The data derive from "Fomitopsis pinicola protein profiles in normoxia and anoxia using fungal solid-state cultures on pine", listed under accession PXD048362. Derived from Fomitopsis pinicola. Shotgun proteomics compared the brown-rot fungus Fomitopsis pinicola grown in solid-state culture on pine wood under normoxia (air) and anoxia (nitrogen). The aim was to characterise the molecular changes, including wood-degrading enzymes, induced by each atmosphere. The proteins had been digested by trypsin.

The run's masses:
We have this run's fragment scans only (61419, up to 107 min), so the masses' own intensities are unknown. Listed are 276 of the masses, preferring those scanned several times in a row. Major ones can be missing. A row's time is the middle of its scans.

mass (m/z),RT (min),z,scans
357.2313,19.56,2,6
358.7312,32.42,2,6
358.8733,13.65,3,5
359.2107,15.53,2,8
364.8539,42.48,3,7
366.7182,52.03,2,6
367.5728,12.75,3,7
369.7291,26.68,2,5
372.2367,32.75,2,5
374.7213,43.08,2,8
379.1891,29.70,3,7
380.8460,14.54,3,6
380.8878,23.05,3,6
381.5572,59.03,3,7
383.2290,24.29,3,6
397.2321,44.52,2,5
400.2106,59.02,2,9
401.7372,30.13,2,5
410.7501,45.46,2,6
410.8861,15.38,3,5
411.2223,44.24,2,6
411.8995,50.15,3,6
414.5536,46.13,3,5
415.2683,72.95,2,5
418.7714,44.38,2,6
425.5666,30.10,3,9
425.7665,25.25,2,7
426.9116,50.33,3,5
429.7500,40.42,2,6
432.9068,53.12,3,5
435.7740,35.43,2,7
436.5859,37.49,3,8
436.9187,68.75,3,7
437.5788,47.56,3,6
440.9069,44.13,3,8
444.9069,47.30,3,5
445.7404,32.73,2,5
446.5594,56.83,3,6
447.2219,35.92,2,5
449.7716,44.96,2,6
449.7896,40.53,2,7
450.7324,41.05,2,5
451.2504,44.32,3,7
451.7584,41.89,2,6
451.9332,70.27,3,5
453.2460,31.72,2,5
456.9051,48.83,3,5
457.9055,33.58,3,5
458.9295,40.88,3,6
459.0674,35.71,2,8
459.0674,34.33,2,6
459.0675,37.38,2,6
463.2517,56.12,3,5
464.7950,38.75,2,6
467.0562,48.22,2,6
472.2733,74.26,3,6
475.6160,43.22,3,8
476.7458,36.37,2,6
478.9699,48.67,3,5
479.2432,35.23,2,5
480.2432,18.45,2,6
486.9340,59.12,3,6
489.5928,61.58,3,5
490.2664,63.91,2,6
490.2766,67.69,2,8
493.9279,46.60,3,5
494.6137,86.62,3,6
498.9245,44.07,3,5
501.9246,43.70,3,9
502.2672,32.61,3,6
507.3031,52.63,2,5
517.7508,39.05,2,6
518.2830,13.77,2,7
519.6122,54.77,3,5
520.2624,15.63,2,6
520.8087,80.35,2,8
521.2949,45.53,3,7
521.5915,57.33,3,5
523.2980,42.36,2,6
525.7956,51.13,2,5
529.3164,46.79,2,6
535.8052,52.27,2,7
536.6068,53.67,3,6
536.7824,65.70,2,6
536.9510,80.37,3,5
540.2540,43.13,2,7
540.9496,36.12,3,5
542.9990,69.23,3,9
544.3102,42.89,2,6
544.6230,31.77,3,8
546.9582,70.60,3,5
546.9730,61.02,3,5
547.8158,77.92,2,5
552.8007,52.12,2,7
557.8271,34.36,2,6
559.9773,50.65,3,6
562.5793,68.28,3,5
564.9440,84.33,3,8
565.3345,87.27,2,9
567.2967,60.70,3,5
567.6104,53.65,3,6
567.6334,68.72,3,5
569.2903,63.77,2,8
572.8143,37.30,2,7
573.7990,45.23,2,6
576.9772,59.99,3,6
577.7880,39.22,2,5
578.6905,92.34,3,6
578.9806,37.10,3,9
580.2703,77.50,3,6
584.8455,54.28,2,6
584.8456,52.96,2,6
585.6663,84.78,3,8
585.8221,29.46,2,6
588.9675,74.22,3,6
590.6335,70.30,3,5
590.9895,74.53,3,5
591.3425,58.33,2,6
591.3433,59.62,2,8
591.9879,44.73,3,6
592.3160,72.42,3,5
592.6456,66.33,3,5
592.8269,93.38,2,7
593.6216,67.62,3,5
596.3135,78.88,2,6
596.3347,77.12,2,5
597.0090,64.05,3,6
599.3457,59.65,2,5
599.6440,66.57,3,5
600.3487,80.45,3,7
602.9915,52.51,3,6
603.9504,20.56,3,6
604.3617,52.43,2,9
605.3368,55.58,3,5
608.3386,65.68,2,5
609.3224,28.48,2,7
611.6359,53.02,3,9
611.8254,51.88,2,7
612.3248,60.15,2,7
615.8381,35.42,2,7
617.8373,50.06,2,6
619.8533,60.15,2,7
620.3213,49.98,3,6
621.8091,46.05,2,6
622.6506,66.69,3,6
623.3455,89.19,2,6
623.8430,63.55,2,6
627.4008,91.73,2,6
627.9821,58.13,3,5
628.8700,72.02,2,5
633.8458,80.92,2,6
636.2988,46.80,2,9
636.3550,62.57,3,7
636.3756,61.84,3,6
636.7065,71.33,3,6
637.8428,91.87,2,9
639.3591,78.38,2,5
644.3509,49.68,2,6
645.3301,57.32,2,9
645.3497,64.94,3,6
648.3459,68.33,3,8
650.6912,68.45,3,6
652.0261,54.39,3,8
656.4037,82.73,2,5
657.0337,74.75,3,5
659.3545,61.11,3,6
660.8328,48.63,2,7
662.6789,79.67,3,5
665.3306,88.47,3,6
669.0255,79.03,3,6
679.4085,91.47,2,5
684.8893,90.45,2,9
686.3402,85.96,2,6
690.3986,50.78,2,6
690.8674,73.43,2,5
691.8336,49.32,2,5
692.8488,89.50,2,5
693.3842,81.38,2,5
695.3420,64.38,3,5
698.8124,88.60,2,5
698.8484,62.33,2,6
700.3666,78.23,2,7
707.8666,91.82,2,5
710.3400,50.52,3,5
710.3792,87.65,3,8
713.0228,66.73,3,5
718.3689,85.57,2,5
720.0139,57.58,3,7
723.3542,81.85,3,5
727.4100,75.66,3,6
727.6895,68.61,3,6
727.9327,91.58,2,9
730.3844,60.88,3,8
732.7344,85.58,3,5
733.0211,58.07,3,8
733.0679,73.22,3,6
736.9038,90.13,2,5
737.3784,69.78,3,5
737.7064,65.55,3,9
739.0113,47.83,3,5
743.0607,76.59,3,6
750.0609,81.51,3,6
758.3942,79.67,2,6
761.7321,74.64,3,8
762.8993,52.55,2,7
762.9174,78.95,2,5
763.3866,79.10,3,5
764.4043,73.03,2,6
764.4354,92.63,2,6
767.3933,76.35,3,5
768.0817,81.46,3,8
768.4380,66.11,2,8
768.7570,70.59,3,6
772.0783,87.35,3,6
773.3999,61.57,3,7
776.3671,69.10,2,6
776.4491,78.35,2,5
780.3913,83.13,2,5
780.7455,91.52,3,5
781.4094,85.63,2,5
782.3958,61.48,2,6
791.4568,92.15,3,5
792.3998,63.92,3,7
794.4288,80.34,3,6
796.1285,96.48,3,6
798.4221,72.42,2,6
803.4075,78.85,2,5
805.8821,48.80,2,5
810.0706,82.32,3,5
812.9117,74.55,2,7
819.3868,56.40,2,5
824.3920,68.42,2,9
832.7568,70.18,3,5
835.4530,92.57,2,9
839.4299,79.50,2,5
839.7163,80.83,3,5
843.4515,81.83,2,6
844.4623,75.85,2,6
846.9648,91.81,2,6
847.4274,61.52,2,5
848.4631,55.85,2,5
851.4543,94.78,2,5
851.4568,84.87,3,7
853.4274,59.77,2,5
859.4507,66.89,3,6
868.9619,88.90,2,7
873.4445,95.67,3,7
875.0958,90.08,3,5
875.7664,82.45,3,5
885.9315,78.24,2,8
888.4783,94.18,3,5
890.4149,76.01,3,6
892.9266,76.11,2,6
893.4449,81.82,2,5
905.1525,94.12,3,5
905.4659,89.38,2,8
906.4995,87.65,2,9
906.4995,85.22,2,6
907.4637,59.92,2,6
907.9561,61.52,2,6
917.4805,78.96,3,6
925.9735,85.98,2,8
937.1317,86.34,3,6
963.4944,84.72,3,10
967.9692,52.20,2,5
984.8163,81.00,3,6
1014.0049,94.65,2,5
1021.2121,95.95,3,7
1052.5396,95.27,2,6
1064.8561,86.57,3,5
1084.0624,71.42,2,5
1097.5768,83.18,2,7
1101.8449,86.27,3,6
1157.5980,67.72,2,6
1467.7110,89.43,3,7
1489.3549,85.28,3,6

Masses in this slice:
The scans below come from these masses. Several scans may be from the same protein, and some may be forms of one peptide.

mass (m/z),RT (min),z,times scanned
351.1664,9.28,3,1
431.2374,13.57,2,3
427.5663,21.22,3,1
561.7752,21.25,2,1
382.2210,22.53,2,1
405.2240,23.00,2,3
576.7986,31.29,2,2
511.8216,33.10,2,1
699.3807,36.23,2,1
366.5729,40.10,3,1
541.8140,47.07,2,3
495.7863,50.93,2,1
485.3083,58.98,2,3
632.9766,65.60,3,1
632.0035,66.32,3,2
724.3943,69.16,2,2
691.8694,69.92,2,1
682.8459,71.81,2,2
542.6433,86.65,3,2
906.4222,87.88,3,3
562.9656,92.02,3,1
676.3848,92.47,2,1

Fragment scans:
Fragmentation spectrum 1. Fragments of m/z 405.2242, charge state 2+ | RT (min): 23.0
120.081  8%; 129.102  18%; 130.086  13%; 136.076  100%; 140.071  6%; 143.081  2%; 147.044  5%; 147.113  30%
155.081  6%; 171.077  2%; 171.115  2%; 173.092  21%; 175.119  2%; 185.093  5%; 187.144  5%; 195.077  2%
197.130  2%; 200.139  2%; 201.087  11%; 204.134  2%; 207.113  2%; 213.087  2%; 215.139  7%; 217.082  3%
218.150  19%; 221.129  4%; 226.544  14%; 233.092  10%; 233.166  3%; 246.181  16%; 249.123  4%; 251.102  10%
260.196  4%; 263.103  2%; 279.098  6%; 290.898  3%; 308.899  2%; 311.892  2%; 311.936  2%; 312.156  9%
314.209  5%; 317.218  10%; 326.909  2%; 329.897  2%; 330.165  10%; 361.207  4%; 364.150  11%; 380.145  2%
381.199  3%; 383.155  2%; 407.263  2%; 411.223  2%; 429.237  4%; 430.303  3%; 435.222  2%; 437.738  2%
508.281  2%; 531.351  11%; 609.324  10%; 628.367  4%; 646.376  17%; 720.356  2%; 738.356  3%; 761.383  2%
Best hit: YDTLVAK
Confidence: almost certain, 99%
From: Dipeptidyl peptidase 3 (FOMPIDRAFT_1021141, S8ELQ5, Fomitopsis schrenkii)
Fragment annotation:
immonium Y	136.08
y_1	147.11
y_2	218.15
y_1-H2O	129.10
y_6	646.38
y_1-NH3	130.09
y_5	531.35
y_3	317.22
internal-DTL	330.17
a_2	251.10
internal-DTL-H2O	312.16
internal-TL	215.14
b_2	279.10
internal-TLV	314.21
internal-TL-CO	187.14
y_6-H2O	628.37
internal-DTLV	429.24
internal-DT	217.08
y_4	430.30
y_2-H2O	200.14
internal-TL-H2O	197.13
internal-VA	171.12
b_3	380.15

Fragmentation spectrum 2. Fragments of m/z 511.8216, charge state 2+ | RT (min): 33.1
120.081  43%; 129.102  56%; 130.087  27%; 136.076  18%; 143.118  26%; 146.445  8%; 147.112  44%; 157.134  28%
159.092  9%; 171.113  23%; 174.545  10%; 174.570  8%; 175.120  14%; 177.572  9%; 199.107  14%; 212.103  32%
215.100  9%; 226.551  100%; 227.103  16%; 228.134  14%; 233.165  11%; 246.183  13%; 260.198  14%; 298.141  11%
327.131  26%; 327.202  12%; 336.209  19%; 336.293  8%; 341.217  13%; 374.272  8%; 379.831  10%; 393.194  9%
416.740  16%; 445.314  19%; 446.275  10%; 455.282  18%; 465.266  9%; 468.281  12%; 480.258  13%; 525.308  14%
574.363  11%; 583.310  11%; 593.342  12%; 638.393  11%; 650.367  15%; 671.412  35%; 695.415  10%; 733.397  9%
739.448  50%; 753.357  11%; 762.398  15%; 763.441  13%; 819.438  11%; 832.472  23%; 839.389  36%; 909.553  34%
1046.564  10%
Best hit: LGITQHLIK
Confidence: almost certain, 99%
From: Dipeptidyl peptidase 3 (FOMPIDRAFT_1021141, S8ELQ5, Fomitopsis schrenkii)
Fragment annotation:
y_1-H2O	129.10
y_6	739.45
y_1	147.11
y_8	909.55
y_1-NH3	130.09
a_2	143.12
b_2	171.11
y_8^2+	455.28
b_6	650.37
y_2	260.20
b_7	763.44
internal-ITQH	480.26
y_5	638.39
y_8-H2O^2+	446.28

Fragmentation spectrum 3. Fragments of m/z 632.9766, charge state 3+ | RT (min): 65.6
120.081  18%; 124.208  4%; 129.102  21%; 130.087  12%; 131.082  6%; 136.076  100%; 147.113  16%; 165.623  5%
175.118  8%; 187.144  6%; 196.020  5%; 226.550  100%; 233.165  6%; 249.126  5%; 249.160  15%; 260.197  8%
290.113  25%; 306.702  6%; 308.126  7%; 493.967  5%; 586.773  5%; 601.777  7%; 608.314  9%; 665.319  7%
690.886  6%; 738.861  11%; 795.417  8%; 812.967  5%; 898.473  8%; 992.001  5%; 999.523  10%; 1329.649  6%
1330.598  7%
Best hit: GSYLFDSQTGDRFYLK
Confidence: highly likely, 90%
From: 1,3-beta-glucanosyltransferase (FOMPIDRAFT_1054649, S8DNE0, Fomitopsis schrenkii)
Fragment annotation:
immonium Y	136.08
b_3-H2O	290.11
y_1-H2O	129.10
immonium F	120.08
y_1	147.11
y_1-NH3	130.09
y_12^2+	738.86
y_8	999.52
y_2	260.20
y_7	898.47
y_13^2+	795.42
y_11^2+	665.32
b_3	308.13
y_11	1329.65

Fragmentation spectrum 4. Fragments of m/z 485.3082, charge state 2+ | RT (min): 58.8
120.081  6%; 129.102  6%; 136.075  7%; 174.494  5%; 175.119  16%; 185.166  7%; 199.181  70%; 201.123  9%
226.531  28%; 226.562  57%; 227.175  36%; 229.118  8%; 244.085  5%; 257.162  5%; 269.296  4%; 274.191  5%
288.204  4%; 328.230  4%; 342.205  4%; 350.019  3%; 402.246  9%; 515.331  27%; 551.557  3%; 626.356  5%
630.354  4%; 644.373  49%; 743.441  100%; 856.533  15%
Best hit: LLVELQVR
Confidence: almost certain, 99%
From: Dipeptidyl peptidase 3 (FOMPIDRAFT_1021141, S8ELQ5, Fomitopsis schrenkii)
Fragment annotation:
y_6	743.44
a_2	199.18
y_5	644.37
b_2	227.18
y_4	515.33
y_1	175.12
y_7	856.53
internal-VE-CO	201.12
y_3	402.25
internal-VE	229.12
y_2-NH3	257.16
y_2	274.19
internal-LVE	342.21

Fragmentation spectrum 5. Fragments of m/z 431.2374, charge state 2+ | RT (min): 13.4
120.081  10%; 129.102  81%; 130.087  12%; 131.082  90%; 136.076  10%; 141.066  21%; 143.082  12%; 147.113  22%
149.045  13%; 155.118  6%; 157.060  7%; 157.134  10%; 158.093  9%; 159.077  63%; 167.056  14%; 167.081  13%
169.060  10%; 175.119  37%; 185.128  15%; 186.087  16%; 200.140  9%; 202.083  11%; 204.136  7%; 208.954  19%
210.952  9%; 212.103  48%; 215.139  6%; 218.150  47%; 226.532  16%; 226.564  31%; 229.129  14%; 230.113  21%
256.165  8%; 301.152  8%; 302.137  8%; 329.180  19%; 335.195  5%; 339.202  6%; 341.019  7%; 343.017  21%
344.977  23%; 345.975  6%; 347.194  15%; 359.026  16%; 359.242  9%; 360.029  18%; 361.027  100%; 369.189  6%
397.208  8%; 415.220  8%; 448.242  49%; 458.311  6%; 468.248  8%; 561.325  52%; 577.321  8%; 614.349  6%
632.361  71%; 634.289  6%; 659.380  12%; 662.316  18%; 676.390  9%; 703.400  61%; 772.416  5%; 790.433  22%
Best hit: ASAALTEAK
Confidence: almost certain, 99%
From: Dipeptidyl peptidase 3 (FOMPIDRAFT_1021141, S8ELQ5, Fomitopsis schrenkii)
Fragment annotation:
a_2	131.08
y_1-H2O	129.10
y_6	632.36
b_2	159.08
y_7	703.40
y_5	561.33
y_4	448.24
b_3-H2O	212.10
y_2	218.15
y_8	790.43
y_1	147.11
b_3	230.11
b_2-H2O	141.07
y_3-H2O	329.18
y_3	347.19
internal-AL	185.13
y_1-NH3	130.09
internal-AA	143.08
internal-AL-CO	157.13
y_2-H2O	200.14
internal-TEA	302.14
b_4	301.15
internal-AAL	256.17
internal-ALTE	415.22
internal-LT	215.14
y_6-H2O	614.35
y_8-H2O	772.42

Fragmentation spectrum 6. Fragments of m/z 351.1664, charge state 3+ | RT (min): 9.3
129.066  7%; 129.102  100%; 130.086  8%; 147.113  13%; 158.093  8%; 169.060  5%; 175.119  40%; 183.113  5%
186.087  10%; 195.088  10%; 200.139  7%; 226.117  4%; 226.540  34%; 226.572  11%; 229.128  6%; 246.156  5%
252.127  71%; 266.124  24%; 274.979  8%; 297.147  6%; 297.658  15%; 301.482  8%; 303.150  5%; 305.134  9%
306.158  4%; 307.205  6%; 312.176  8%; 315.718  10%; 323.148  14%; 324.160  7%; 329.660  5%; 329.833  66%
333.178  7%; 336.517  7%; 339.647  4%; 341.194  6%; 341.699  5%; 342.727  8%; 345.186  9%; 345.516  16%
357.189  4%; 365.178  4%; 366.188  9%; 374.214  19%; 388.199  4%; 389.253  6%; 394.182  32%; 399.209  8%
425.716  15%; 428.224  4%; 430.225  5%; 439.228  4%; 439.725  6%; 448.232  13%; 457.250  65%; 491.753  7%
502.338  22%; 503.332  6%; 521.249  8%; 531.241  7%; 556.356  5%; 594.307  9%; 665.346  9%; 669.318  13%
Best hit: HGQAHM[+15.9949]QAR
Confidence: almost certain, 99%
From: Dipeptidyl peptidase 3 (FOMPIDRAFT_1021141, S8ELQ5, Fomitopsis schrenkii)
Fragment annotation:
precursor-CH4SO^3+	329.83
y_4-CH4SO	457.25
y_1	175.12
b_4	394.18
b_5^2+	266.12
y_3	374.21
y_5-CH4SO^2+	297.66
b_3	323.15
b_2	195.09
y_6-CH4SO	665.35
b_3-H2O	305.13
y_5-CH4SO	594.31
a_4	366.19
y_4	521.25
y_1-NH3	158.09
b_5	531.24
y_6-CH4SO^2+	333.18
y_2-NH3	229.13
y_5^2+	329.66
y_2	246.16
b_6^2+	339.65
y_6^2+	365.18
y_3-NH3	357.19

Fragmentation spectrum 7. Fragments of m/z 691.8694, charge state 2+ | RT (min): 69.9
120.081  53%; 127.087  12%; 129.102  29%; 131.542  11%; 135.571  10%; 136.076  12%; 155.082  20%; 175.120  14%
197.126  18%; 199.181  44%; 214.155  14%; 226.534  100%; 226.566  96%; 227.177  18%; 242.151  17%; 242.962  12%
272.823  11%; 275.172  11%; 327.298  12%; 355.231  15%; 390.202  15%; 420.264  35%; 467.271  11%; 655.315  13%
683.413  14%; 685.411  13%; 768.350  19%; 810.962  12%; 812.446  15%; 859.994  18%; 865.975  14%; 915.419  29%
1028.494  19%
Best hit: ILQIFNYTDQK
Confidence: almost certain, 99%
From: Dipeptidyl peptidase 3 (FOMPIDRAFT_1021141, S8ELQ5, Fomitopsis schrenkii)
Fragment annotation:
immonium F	120.08
a_2	199.18
y_7	915.42
y_1-H2O	129.10
y_8	1028.49
y_6	768.35
b_2	227.18
b_3	355.23
y_3	390.20
immonium Y	136.08
y_2	275.17

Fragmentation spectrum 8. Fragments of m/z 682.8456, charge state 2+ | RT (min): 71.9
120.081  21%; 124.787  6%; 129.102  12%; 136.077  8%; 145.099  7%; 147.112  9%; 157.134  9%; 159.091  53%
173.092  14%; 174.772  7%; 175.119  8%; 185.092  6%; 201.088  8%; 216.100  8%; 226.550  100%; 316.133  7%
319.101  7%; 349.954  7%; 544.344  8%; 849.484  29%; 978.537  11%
Best hit: AEWEGFTAIVNK
Confidence: highly likely, 90%
From: Dipeptidyl peptidase 3 (FOMPIDRAFT_1021141, S8ELQ5, Fomitopsis schrenkii)
Fragment annotation:
immonium W	159.09
y_8	849.48
immonium F	120.08
a_2	173.09
y_1-H2O	129.10
y_9	978.54
y_1	147.11
b_2	201.09
y_5	544.34

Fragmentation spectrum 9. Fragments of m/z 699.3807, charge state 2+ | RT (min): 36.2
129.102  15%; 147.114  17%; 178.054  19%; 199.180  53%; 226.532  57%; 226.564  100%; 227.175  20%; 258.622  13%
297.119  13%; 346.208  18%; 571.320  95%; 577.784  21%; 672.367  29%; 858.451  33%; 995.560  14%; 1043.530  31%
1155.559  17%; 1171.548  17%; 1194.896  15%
Best hit: IIQGQWTPQAQK
Confidence: almost certain, 99%
From: Dipeptidyl peptidase 3 (FOMPIDRAFT_1021141, S8ELQ5, Fomitopsis schrenkii)
Fragment annotation:
y_5	571.32
a_2	199.18
y_7	858.45
y_9	1043.53
y_6	672.37
y_10-NH3^2+	577.78
b_2	227.18
y_3	346.21
y_1	147.11
y_1-H2O	129.10

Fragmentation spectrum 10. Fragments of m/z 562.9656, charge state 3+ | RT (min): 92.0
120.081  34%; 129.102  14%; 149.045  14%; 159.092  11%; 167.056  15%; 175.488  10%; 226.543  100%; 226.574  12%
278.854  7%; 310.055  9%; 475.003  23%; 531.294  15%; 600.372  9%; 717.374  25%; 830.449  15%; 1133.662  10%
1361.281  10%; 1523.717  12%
Best hit: SANASEALLLWNELR
Confidence: about even, 60%
Competing matches: anything else (about even, 40%)
From: Dipeptidyl peptidase 3 (FOMPIDRAFT_1021141, S8ELQ5, Fomitopsis schrenkii), if the peptide is right
Fragment annotation:
y_5	717.37
y_6	830.45
y_4	531.29
immonium W	159.09

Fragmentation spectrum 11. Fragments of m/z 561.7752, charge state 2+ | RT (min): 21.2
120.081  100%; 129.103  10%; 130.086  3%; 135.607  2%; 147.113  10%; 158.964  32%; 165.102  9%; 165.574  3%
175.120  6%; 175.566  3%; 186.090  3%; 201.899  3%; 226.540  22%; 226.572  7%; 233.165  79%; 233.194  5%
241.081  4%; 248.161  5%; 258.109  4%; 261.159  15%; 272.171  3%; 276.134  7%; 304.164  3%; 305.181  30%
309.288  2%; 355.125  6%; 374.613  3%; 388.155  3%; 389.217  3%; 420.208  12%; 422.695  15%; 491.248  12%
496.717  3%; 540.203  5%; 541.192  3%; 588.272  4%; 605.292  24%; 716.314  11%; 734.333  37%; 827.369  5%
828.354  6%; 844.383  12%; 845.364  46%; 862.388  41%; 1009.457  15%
Best hit: LFQENADGTK
Confidence: almost certain, 99%
From: Dipeptidyl peptidase 3 (FOMPIDRAFT_1021141, S8ELQ5, Fomitopsis schrenkii)
Fragment annotation:
immonium F	120.08
a_2	233.17
y_8-NH3	845.36
y_8	862.39
y_7	734.33
y_3	305.18
y_6	605.29
y_8-H2O^2+	422.70
y_9	1009.46
b_2	261.16
y_8-H2O	844.38
y_4	420.21
y_5	491.25
y_7-H2O	716.31
y_1	147.11
y_1-H2O	129.10
internal-FQ	276.13
y_2	248.16
internal-QE	258.11
y_6-NH3	588.27
y_1-NH3	130.09
y_9-NH3^2+	496.72
b_3	389.22

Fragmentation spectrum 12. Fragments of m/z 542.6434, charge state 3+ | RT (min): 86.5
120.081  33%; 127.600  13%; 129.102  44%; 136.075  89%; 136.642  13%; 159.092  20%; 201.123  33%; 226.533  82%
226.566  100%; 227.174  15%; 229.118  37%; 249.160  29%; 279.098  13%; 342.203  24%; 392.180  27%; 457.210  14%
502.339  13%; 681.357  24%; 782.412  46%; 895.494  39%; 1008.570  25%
Best hit: LYDLLILTFSDKGK
Confidence: highly likely, 90%
From: Dipeptidyl peptidase 3 (FOMPIDRAFT_1021141, S8ELQ5, Fomitopsis schrenkii)
Fragment annotation:
immonium Y	136.08
y_7	782.41
y_1-H2O	129.10
y_8	895.49
internal-DL	229.12
immonium F	120.08
internal-DL-CO	201.12
a_2	249.16
b_3	392.18
y_9	1008.57
y_6	681.36
internal-DLL	342.20
internal-LL	227.17
internal-YD	279.10

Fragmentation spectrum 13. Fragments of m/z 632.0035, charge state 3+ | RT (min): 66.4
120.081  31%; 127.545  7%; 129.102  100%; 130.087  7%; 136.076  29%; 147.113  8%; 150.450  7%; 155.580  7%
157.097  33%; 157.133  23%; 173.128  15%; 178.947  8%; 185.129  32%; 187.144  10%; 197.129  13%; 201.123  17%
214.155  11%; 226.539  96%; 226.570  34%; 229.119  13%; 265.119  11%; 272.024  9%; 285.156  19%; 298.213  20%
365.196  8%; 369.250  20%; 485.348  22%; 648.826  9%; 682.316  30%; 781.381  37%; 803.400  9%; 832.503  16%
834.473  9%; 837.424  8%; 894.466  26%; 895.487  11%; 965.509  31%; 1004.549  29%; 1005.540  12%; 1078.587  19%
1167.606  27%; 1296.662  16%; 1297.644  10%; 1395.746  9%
Best hit: GVQLTVEYGDFAEPLKK
Confidence: almost certain, 99%
From: Dipeptidyl peptidase 3 (FOMPIDRAFT_1021141, S8ELQ5, Fomitopsis schrenkii)
Fragment annotation:
a_2	129.10
b_2	157.10
immonium F	120.08
immonium Y	136.08
y_9	1004.55
y_10	1167.61
y_4	485.35
b_3	285.16
y_7	832.50
y_11	1296.66
y_11^2+	648.83
y_1	147.11
y_1-NH3	130.09
Likely also present: AIIALVTEYNR, 2+, precursor 631.86. Ions: b_2 185.13, b_3 298.21, b_4 369.25, y_5 682.32, y_6 781.38, y_7 894.47, y_8 965.51, y_9 1078.59

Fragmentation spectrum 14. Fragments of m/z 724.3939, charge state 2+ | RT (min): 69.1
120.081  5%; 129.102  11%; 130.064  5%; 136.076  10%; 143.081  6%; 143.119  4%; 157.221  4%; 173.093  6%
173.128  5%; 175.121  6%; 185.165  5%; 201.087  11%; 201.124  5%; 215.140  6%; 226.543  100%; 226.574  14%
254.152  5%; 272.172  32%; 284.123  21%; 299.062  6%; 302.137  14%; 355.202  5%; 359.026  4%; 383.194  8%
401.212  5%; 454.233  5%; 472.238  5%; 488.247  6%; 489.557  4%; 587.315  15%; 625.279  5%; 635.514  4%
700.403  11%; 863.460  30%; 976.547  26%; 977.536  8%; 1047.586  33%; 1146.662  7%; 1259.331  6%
Best hit: AETVALYLVSEPR
Confidence: almost certain, 99%
From: Dipeptidyl peptidase 3 (FOMPIDRAFT_1021141, S8ELQ5, Fomitopsis schrenkii)
Fragment annotation:
b_10	1047.59
y_2	272.17
y_7	863.46
y_8	976.55
b_3-H2O	284.12
y_5	587.32
b_3	302.14
b_2	201.09
y_6	700.40
immonium Y	136.08
b_4-H2O	383.19
y_10	1146.66
y_1	175.12
a_2	173.09
y_4	488.25
b_5	472.24
internal-TV-CO	173.13
internal-TV	201.12
b_5-H2O	454.23
y_3	401.21

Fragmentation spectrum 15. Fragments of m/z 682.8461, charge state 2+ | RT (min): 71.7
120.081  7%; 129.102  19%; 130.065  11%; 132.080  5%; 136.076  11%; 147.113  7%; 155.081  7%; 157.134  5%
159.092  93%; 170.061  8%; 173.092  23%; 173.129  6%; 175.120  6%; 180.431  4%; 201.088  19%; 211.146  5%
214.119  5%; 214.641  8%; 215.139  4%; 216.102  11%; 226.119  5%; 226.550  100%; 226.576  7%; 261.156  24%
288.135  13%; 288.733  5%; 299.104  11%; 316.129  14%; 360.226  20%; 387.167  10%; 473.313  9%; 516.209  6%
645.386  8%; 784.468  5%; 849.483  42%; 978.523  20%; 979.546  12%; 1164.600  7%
Same precursor as scan 8 and at about the same time. The peaks in common include scan 8's b_2, y_1, y_8 and y_9.
Best hit: AEWEGFTAIVNK
Confidence: almost certain, 99%
From: Dipeptidyl peptidase 3 (FOMPIDRAFT_1021141, S8ELQ5, Fomitopsis schrenkii)
Fragment annotation:
immonium W	159.09
y_8	849.48
y_2	261.16
a_2	173.09
y_9	978.52
y_3	360.23
y_1-H2O	129.10
b_2	201.09
internal-EW	316.13
internal-EW-CO	288.14
b_3	387.17
y_4	473.31
y_1	147.11
immonium F	120.08
y_10	1164.60
b_4	516.21
internal-VN	214.12

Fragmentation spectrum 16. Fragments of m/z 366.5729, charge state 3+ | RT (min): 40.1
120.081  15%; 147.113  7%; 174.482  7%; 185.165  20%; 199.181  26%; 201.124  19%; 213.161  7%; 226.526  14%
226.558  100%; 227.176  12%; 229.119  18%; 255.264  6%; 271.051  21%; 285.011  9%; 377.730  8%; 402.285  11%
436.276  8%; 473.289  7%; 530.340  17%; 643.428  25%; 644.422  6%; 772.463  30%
Relative to scan 4, the neutral mass is about 128.10 Da heavier. The peaks in common include that scan's b_2. Moved by the same mass: that scan's y_2 to 402.29 (y_3 here), y_3 to 530.34 (y_4 here), y_4 to 643.43 (y_5 here), y_5 to 772.46 (y_6 here).
Best hit: LLVELQVRK
Confidence: almost certain, 99%
From: Dipeptidyl peptidase 3 (FOMPIDRAFT_1021141, S8ELQ5, Fomitopsis schrenkii)
Fragment annotation:
y_6	772.46
a_2	199.18
y_5	643.43
y_4	530.34
b_2	227.18
y_3	402.29
y_7^2+	436.28
y_6-H2O^2+	377.73
y_1	147.11

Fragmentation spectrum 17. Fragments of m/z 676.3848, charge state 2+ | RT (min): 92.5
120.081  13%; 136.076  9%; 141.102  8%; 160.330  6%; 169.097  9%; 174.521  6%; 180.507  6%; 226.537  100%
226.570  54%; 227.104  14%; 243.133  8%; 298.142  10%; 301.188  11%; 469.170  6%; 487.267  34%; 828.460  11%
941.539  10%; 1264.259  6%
Best hit: APELLEVLPWGK
Confidence: highly likely, 90%
From: Dipeptidyl peptidase 3 (FOMPIDRAFT_1021141, S8ELQ5, Fomitopsis schrenkii)
Fragment annotation:
y_4	487.27
y_7	828.46
b_3	298.14
y_8	941.54
b_2	169.10
a_2	141.10

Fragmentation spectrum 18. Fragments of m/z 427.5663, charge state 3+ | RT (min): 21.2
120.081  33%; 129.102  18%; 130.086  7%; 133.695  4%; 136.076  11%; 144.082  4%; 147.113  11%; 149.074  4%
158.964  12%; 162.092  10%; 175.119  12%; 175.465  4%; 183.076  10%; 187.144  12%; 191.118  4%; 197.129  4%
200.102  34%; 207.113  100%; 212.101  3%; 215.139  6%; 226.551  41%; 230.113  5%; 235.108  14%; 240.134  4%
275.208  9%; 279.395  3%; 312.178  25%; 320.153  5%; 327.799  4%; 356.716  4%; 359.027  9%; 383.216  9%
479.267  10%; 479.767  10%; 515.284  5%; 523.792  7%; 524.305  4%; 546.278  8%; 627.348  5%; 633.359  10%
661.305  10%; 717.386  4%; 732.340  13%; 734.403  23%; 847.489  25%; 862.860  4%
Best hit: SFAQLTTQEKK
Confidence: almost certain, 99%
From: Dipeptidyl peptidase 3 (FOMPIDRAFT_1021141, S8ELQ5, Fomitopsis schrenkii)
Fragment annotation:
a_2	207.11
internal-AQ	200.10
immonium F	120.08
y_7	847.49
y_6	734.40
y_1-H2O	129.10
b_2	235.11
internal-LT-CO	187.14
y_1	147.11
y_8-NH3^2+	479.77
y_5	633.36
y_8-H2O^2+	479.27
y_2	275.21
y_9^2+	523.79
y_1-NH3	130.09
internal-LT	215.14
internal-TQ	230.11
y_4-NH3	515.28
y_6-NH3	717.39
internal-LT-H2O	197.13
Likely also present: MQTGMADYAHR, 3+, precursor 427.52. Ions: y_1 175.12, y_2 312.18, y_3 383.22, y_4 546.28, y_5 661.31, y_6 732.34

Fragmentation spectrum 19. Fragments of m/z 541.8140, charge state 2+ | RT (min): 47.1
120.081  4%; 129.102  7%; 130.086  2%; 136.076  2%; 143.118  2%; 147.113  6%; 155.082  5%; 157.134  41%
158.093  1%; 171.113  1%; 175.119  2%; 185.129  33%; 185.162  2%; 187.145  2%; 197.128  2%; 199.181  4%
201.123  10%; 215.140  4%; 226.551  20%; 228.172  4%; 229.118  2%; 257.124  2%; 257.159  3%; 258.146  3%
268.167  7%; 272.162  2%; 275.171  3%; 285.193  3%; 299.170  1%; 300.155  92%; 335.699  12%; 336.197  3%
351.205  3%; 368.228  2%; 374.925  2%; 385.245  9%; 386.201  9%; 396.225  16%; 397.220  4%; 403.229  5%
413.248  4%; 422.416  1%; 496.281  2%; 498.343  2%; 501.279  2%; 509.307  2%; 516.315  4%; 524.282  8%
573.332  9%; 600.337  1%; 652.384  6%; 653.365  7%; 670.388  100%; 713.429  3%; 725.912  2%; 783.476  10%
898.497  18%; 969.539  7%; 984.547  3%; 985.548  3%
Best hit: LADLPGLQQK
Confidence: almost certain, 99%
From: Dipeptidyl peptidase 3 (FOMPIDRAFT_1021141, S8ELQ5, Fomitopsis schrenkii)
Fragment annotation:
y_6	670.39
b_3	300.16
a_2	157.13
b_2	185.13
y_8	898.50
internal-PGLQ	396.23
y_6^2+	335.70
y_7	783.48
internal-DL-CO	201.12
y_5	573.33
y_3-NH3	386.20
internal-PGLQQ	524.28
y_9	969.54
internal-LPG	268.17
y_1-H2O	129.10
y_6-NH3	653.37
y_1	147.11
internal-PG	155.08
y_3	403.23
y_4	516.32
y_2-NH3	258.15
y_2	275.17
y_2-H2O	257.16
internal-GL-CO	143.12
internal-QQ	257.12
y_1-NH3	130.09
internal-DL	229.12
a_3	272.16
internal-GLQ	299.17
internal-GL	171.11

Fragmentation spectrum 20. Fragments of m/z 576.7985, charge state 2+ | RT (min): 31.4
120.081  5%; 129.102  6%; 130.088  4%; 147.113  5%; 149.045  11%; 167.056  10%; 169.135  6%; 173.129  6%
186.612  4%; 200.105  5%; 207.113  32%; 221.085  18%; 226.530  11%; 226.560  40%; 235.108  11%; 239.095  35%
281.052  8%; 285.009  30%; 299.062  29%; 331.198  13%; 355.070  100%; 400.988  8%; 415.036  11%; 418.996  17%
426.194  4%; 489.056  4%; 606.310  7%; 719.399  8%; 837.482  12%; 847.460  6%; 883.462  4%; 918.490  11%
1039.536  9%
Against scan 18, the neutral mass is about 128.09 Da lighter. The peaks in common include that scan's b_2 and y_1. Moved by the same mass: scan 18's y_6 to 606.31 (y_5 here), y_7 to 719.40 (y_6 here).
Best hit: SFAQLTTQEK
Confidence: almost certain, 99%
From: Dipeptidyl peptidase 3 (FOMPIDRAFT_1021141, S8ELQ5, Fomitopsis schrenkii)
Fragment annotation:
a_2	207.11
y_8	918.49
b_2	235.11
y_6	719.40
y_5	606.31
y_7	847.46
y_1-H2O	129.10
immonium F	120.08
y_1	147.11
y_1-NH3	130.09

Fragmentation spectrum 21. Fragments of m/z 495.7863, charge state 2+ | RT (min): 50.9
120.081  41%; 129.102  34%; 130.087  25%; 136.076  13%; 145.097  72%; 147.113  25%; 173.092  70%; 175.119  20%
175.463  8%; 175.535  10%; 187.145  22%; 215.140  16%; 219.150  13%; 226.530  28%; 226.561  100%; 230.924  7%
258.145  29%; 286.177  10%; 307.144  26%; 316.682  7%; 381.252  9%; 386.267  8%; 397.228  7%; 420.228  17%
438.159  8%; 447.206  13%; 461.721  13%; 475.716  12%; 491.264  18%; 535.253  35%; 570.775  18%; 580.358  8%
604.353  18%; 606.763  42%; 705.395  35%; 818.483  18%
Best hit: TALTLALC[+57.0215]K
Confidence: almost certain, 99%
From: CobW/HypB/UreG nucleotide-binding domain-containing protein (FOMPIDRAFT_1031339, S8E0C4, Fomitopsis schrenkii)
Fragment annotation:
a_2	145.10
b_2	173.09
y_6	705.40
y_1-H2O	129.10
y_2	307.14
y_1	147.11
y_1-NH3	130.09
y_5	604.35
y_7	818.48
y_4	491.26
y_3	420.23
b_3	286.18

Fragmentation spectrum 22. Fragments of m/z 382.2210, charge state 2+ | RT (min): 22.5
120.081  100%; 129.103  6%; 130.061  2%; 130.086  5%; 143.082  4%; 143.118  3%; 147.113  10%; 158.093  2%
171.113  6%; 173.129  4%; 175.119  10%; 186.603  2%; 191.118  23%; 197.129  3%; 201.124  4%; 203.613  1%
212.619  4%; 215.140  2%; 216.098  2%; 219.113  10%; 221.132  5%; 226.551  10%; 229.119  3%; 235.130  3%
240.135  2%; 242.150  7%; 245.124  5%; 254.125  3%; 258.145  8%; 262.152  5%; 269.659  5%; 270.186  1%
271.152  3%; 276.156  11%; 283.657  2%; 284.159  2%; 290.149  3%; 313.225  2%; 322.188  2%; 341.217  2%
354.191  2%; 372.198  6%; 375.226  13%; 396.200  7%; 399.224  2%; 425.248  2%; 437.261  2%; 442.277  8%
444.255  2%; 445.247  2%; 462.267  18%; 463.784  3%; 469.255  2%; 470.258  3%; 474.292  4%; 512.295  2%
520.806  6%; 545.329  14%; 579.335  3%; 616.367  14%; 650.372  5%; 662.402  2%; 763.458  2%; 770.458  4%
Best hit: FAAVVEK
Confidence: almost certain, 99%
From: Dipeptidyl peptidase 3 (FOMPIDRAFT_1021141, S8ELQ5, Fomitopsis schrenkii)
Fragment annotation:
immonium F	120.08
a_2	191.12
y_5	545.33
y_6	616.37
y_3	375.23
y_2	276.16
y_1	147.11
b_2	219.11
y_2-H2O	258.15
internal-AAV	242.15
y_1-H2O	129.10
internal-AV	171.11
a_3	262.15
y_1-NH3	130.09
internal-VE-CO	201.12
internal-AA	143.08
y_4	474.29
internal-AV-CO	143.12
internal-VE	229.12
b_3	290.15
internal-AAVV	341.22
internal-AVVE	399.22

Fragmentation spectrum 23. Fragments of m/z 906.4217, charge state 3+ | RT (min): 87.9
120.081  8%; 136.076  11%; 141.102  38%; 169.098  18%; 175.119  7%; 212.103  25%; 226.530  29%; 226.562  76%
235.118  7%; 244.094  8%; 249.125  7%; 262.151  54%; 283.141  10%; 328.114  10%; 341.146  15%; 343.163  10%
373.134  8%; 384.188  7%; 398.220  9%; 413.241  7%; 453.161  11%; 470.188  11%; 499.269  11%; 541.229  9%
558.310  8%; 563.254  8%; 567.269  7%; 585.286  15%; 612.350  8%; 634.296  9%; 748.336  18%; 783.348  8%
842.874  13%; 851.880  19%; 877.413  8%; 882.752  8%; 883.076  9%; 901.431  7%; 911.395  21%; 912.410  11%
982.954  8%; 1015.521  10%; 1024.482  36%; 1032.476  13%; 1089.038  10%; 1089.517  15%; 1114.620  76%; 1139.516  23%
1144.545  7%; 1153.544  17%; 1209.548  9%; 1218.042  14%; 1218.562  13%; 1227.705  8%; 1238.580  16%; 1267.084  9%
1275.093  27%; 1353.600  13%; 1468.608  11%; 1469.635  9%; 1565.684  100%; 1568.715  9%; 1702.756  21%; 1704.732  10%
Best hit: APNEELTFIHPDDVDLYNAWDSR
Confidence: almost certain, 99%
From: Dipeptidyl peptidase 3 (FOMPIDRAFT_1021141, S8ELQ5, Fomitopsis schrenkii)
Fragment annotation:
y_13	1565.68
y_2	262.15
a_2	141.10
y_8	1024.48
y_21^2+	1275.09
internal-PN	212.10
y_9	1139.52
y_14	1702.76
y_7	911.40
y_14^2+	851.88
y_6	748.34
b_2	169.10
y_19^2+	1153.54
y_10	1238.58
internal-PNE	341.15
y_20^2+	1218.04
y_11	1353.60
y_17^2+	1032.48
y_14-H2O^2+	842.87
internal-TFIH	499.27
internal-PNEE	470.19
y_12	1468.61
immonium Y	136.08
internal-PDD	328.11
b_9	1015.52
y_18^2+	1089.04
b_3	283.14
y_5	634.30
y_20-NH3^2+	1209.55
internal-FIH	398.22
b_5	541.23
y_4	563.25
immonium F	120.08
internal-NEE	373.13
y_13^2+	783.35
internal-NE	244.09
y_19-H2O^2+	1144.55
y_1	175.12
internal-TF	249.13
internal-HP	235.12

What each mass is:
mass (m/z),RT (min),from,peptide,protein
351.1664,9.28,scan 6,HGQAHM[+15.9949]QAR,Dipeptidyl peptidase 3 (S8ELQ5)
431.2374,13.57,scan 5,ASAALTEAK,Dipeptidyl peptidase 3 (S8ELQ5)
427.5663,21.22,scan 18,SFAQLTTQEKK,Dipeptidyl peptidase 3 (S8ELQ5)
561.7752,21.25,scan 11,LFQENADGTK,Dipeptidyl peptidase 3 (S8ELQ5)
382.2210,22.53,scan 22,FAAVVEK,Dipeptidyl peptidase 3 (S8ELQ5)
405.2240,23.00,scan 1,YDTLVAK,Dipeptidyl peptidase 3 (S8ELQ5)
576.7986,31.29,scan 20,SFAQLTTQEK,Dipeptidyl peptidase 3 (S8ELQ5)
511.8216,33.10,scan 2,LGITQHLIK,Dipeptidyl peptidase 3 (S8ELQ5)
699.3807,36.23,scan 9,IIQGQWTPQAQK,Dipeptidyl peptidase 3 (S8ELQ5)
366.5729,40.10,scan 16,LLVELQVRK,Dipeptidyl peptidase 3 (S8ELQ5)
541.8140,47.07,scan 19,LADLPGLQQK,Dipeptidyl peptidase 3 (S8ELQ5)
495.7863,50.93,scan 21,TALTLALC[+57.0215]K,CobW/HypB/UreG nucleotide-binding domain-containing protein (S8E0C4)
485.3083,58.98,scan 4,LLVELQVR,Dipeptidyl peptidase 3 (S8ELQ5)
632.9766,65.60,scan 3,GSYLFDSQTGDRFYLK,"1,3-beta-glucanosyltransferase (S8DNE0)"
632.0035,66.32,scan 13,GVQLTVEYGDFAEPLKK,Dipeptidyl peptidase 3 (S8ELQ5)
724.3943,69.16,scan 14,AETVALYLVSEPR,Dipeptidyl peptidase 3 (S8ELQ5)
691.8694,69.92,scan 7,ILQIFNYTDQK,Dipeptidyl peptidase 3 (S8ELQ5)
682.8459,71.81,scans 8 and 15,AEWEGFTAIVNK,Dipeptidyl peptidase 3 (S8ELQ5)
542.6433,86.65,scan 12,LYDLLILTFSDKGK,Dipeptidyl peptidase 3 (S8ELQ5)
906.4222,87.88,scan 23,APNEELTFIHPDDVDLYNAWDSR,Dipeptidyl peptidase 3 (S8ELQ5)
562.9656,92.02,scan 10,SANASEALLLWNELR (uncertain),"Dipeptidyl peptidase 3 (S8ELQ5), if the peptide is right"
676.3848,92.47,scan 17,APELLEVLPWGK,Dipeptidyl peptidase 3 (S8ELQ5)

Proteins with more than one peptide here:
- Scans 1, 2, 4, 5, 6, 7, 8, 9, 11, 12, 13, 14, 15, 16, 17, 18, 19, 20, 22 and 23: 19 peptides of Dipeptidyl peptidase 3 (FOMPIDRAFT_1021141, S8ELQ5, Fomitopsis schrenkii). These scans cover residues 25-35, 50-85, 127-133, 234-259, 319-330, 336-354, 410-432, 451-460, 502-525, 556-573 and 612-620 of its 693 residues. Scan 10 may belong here too.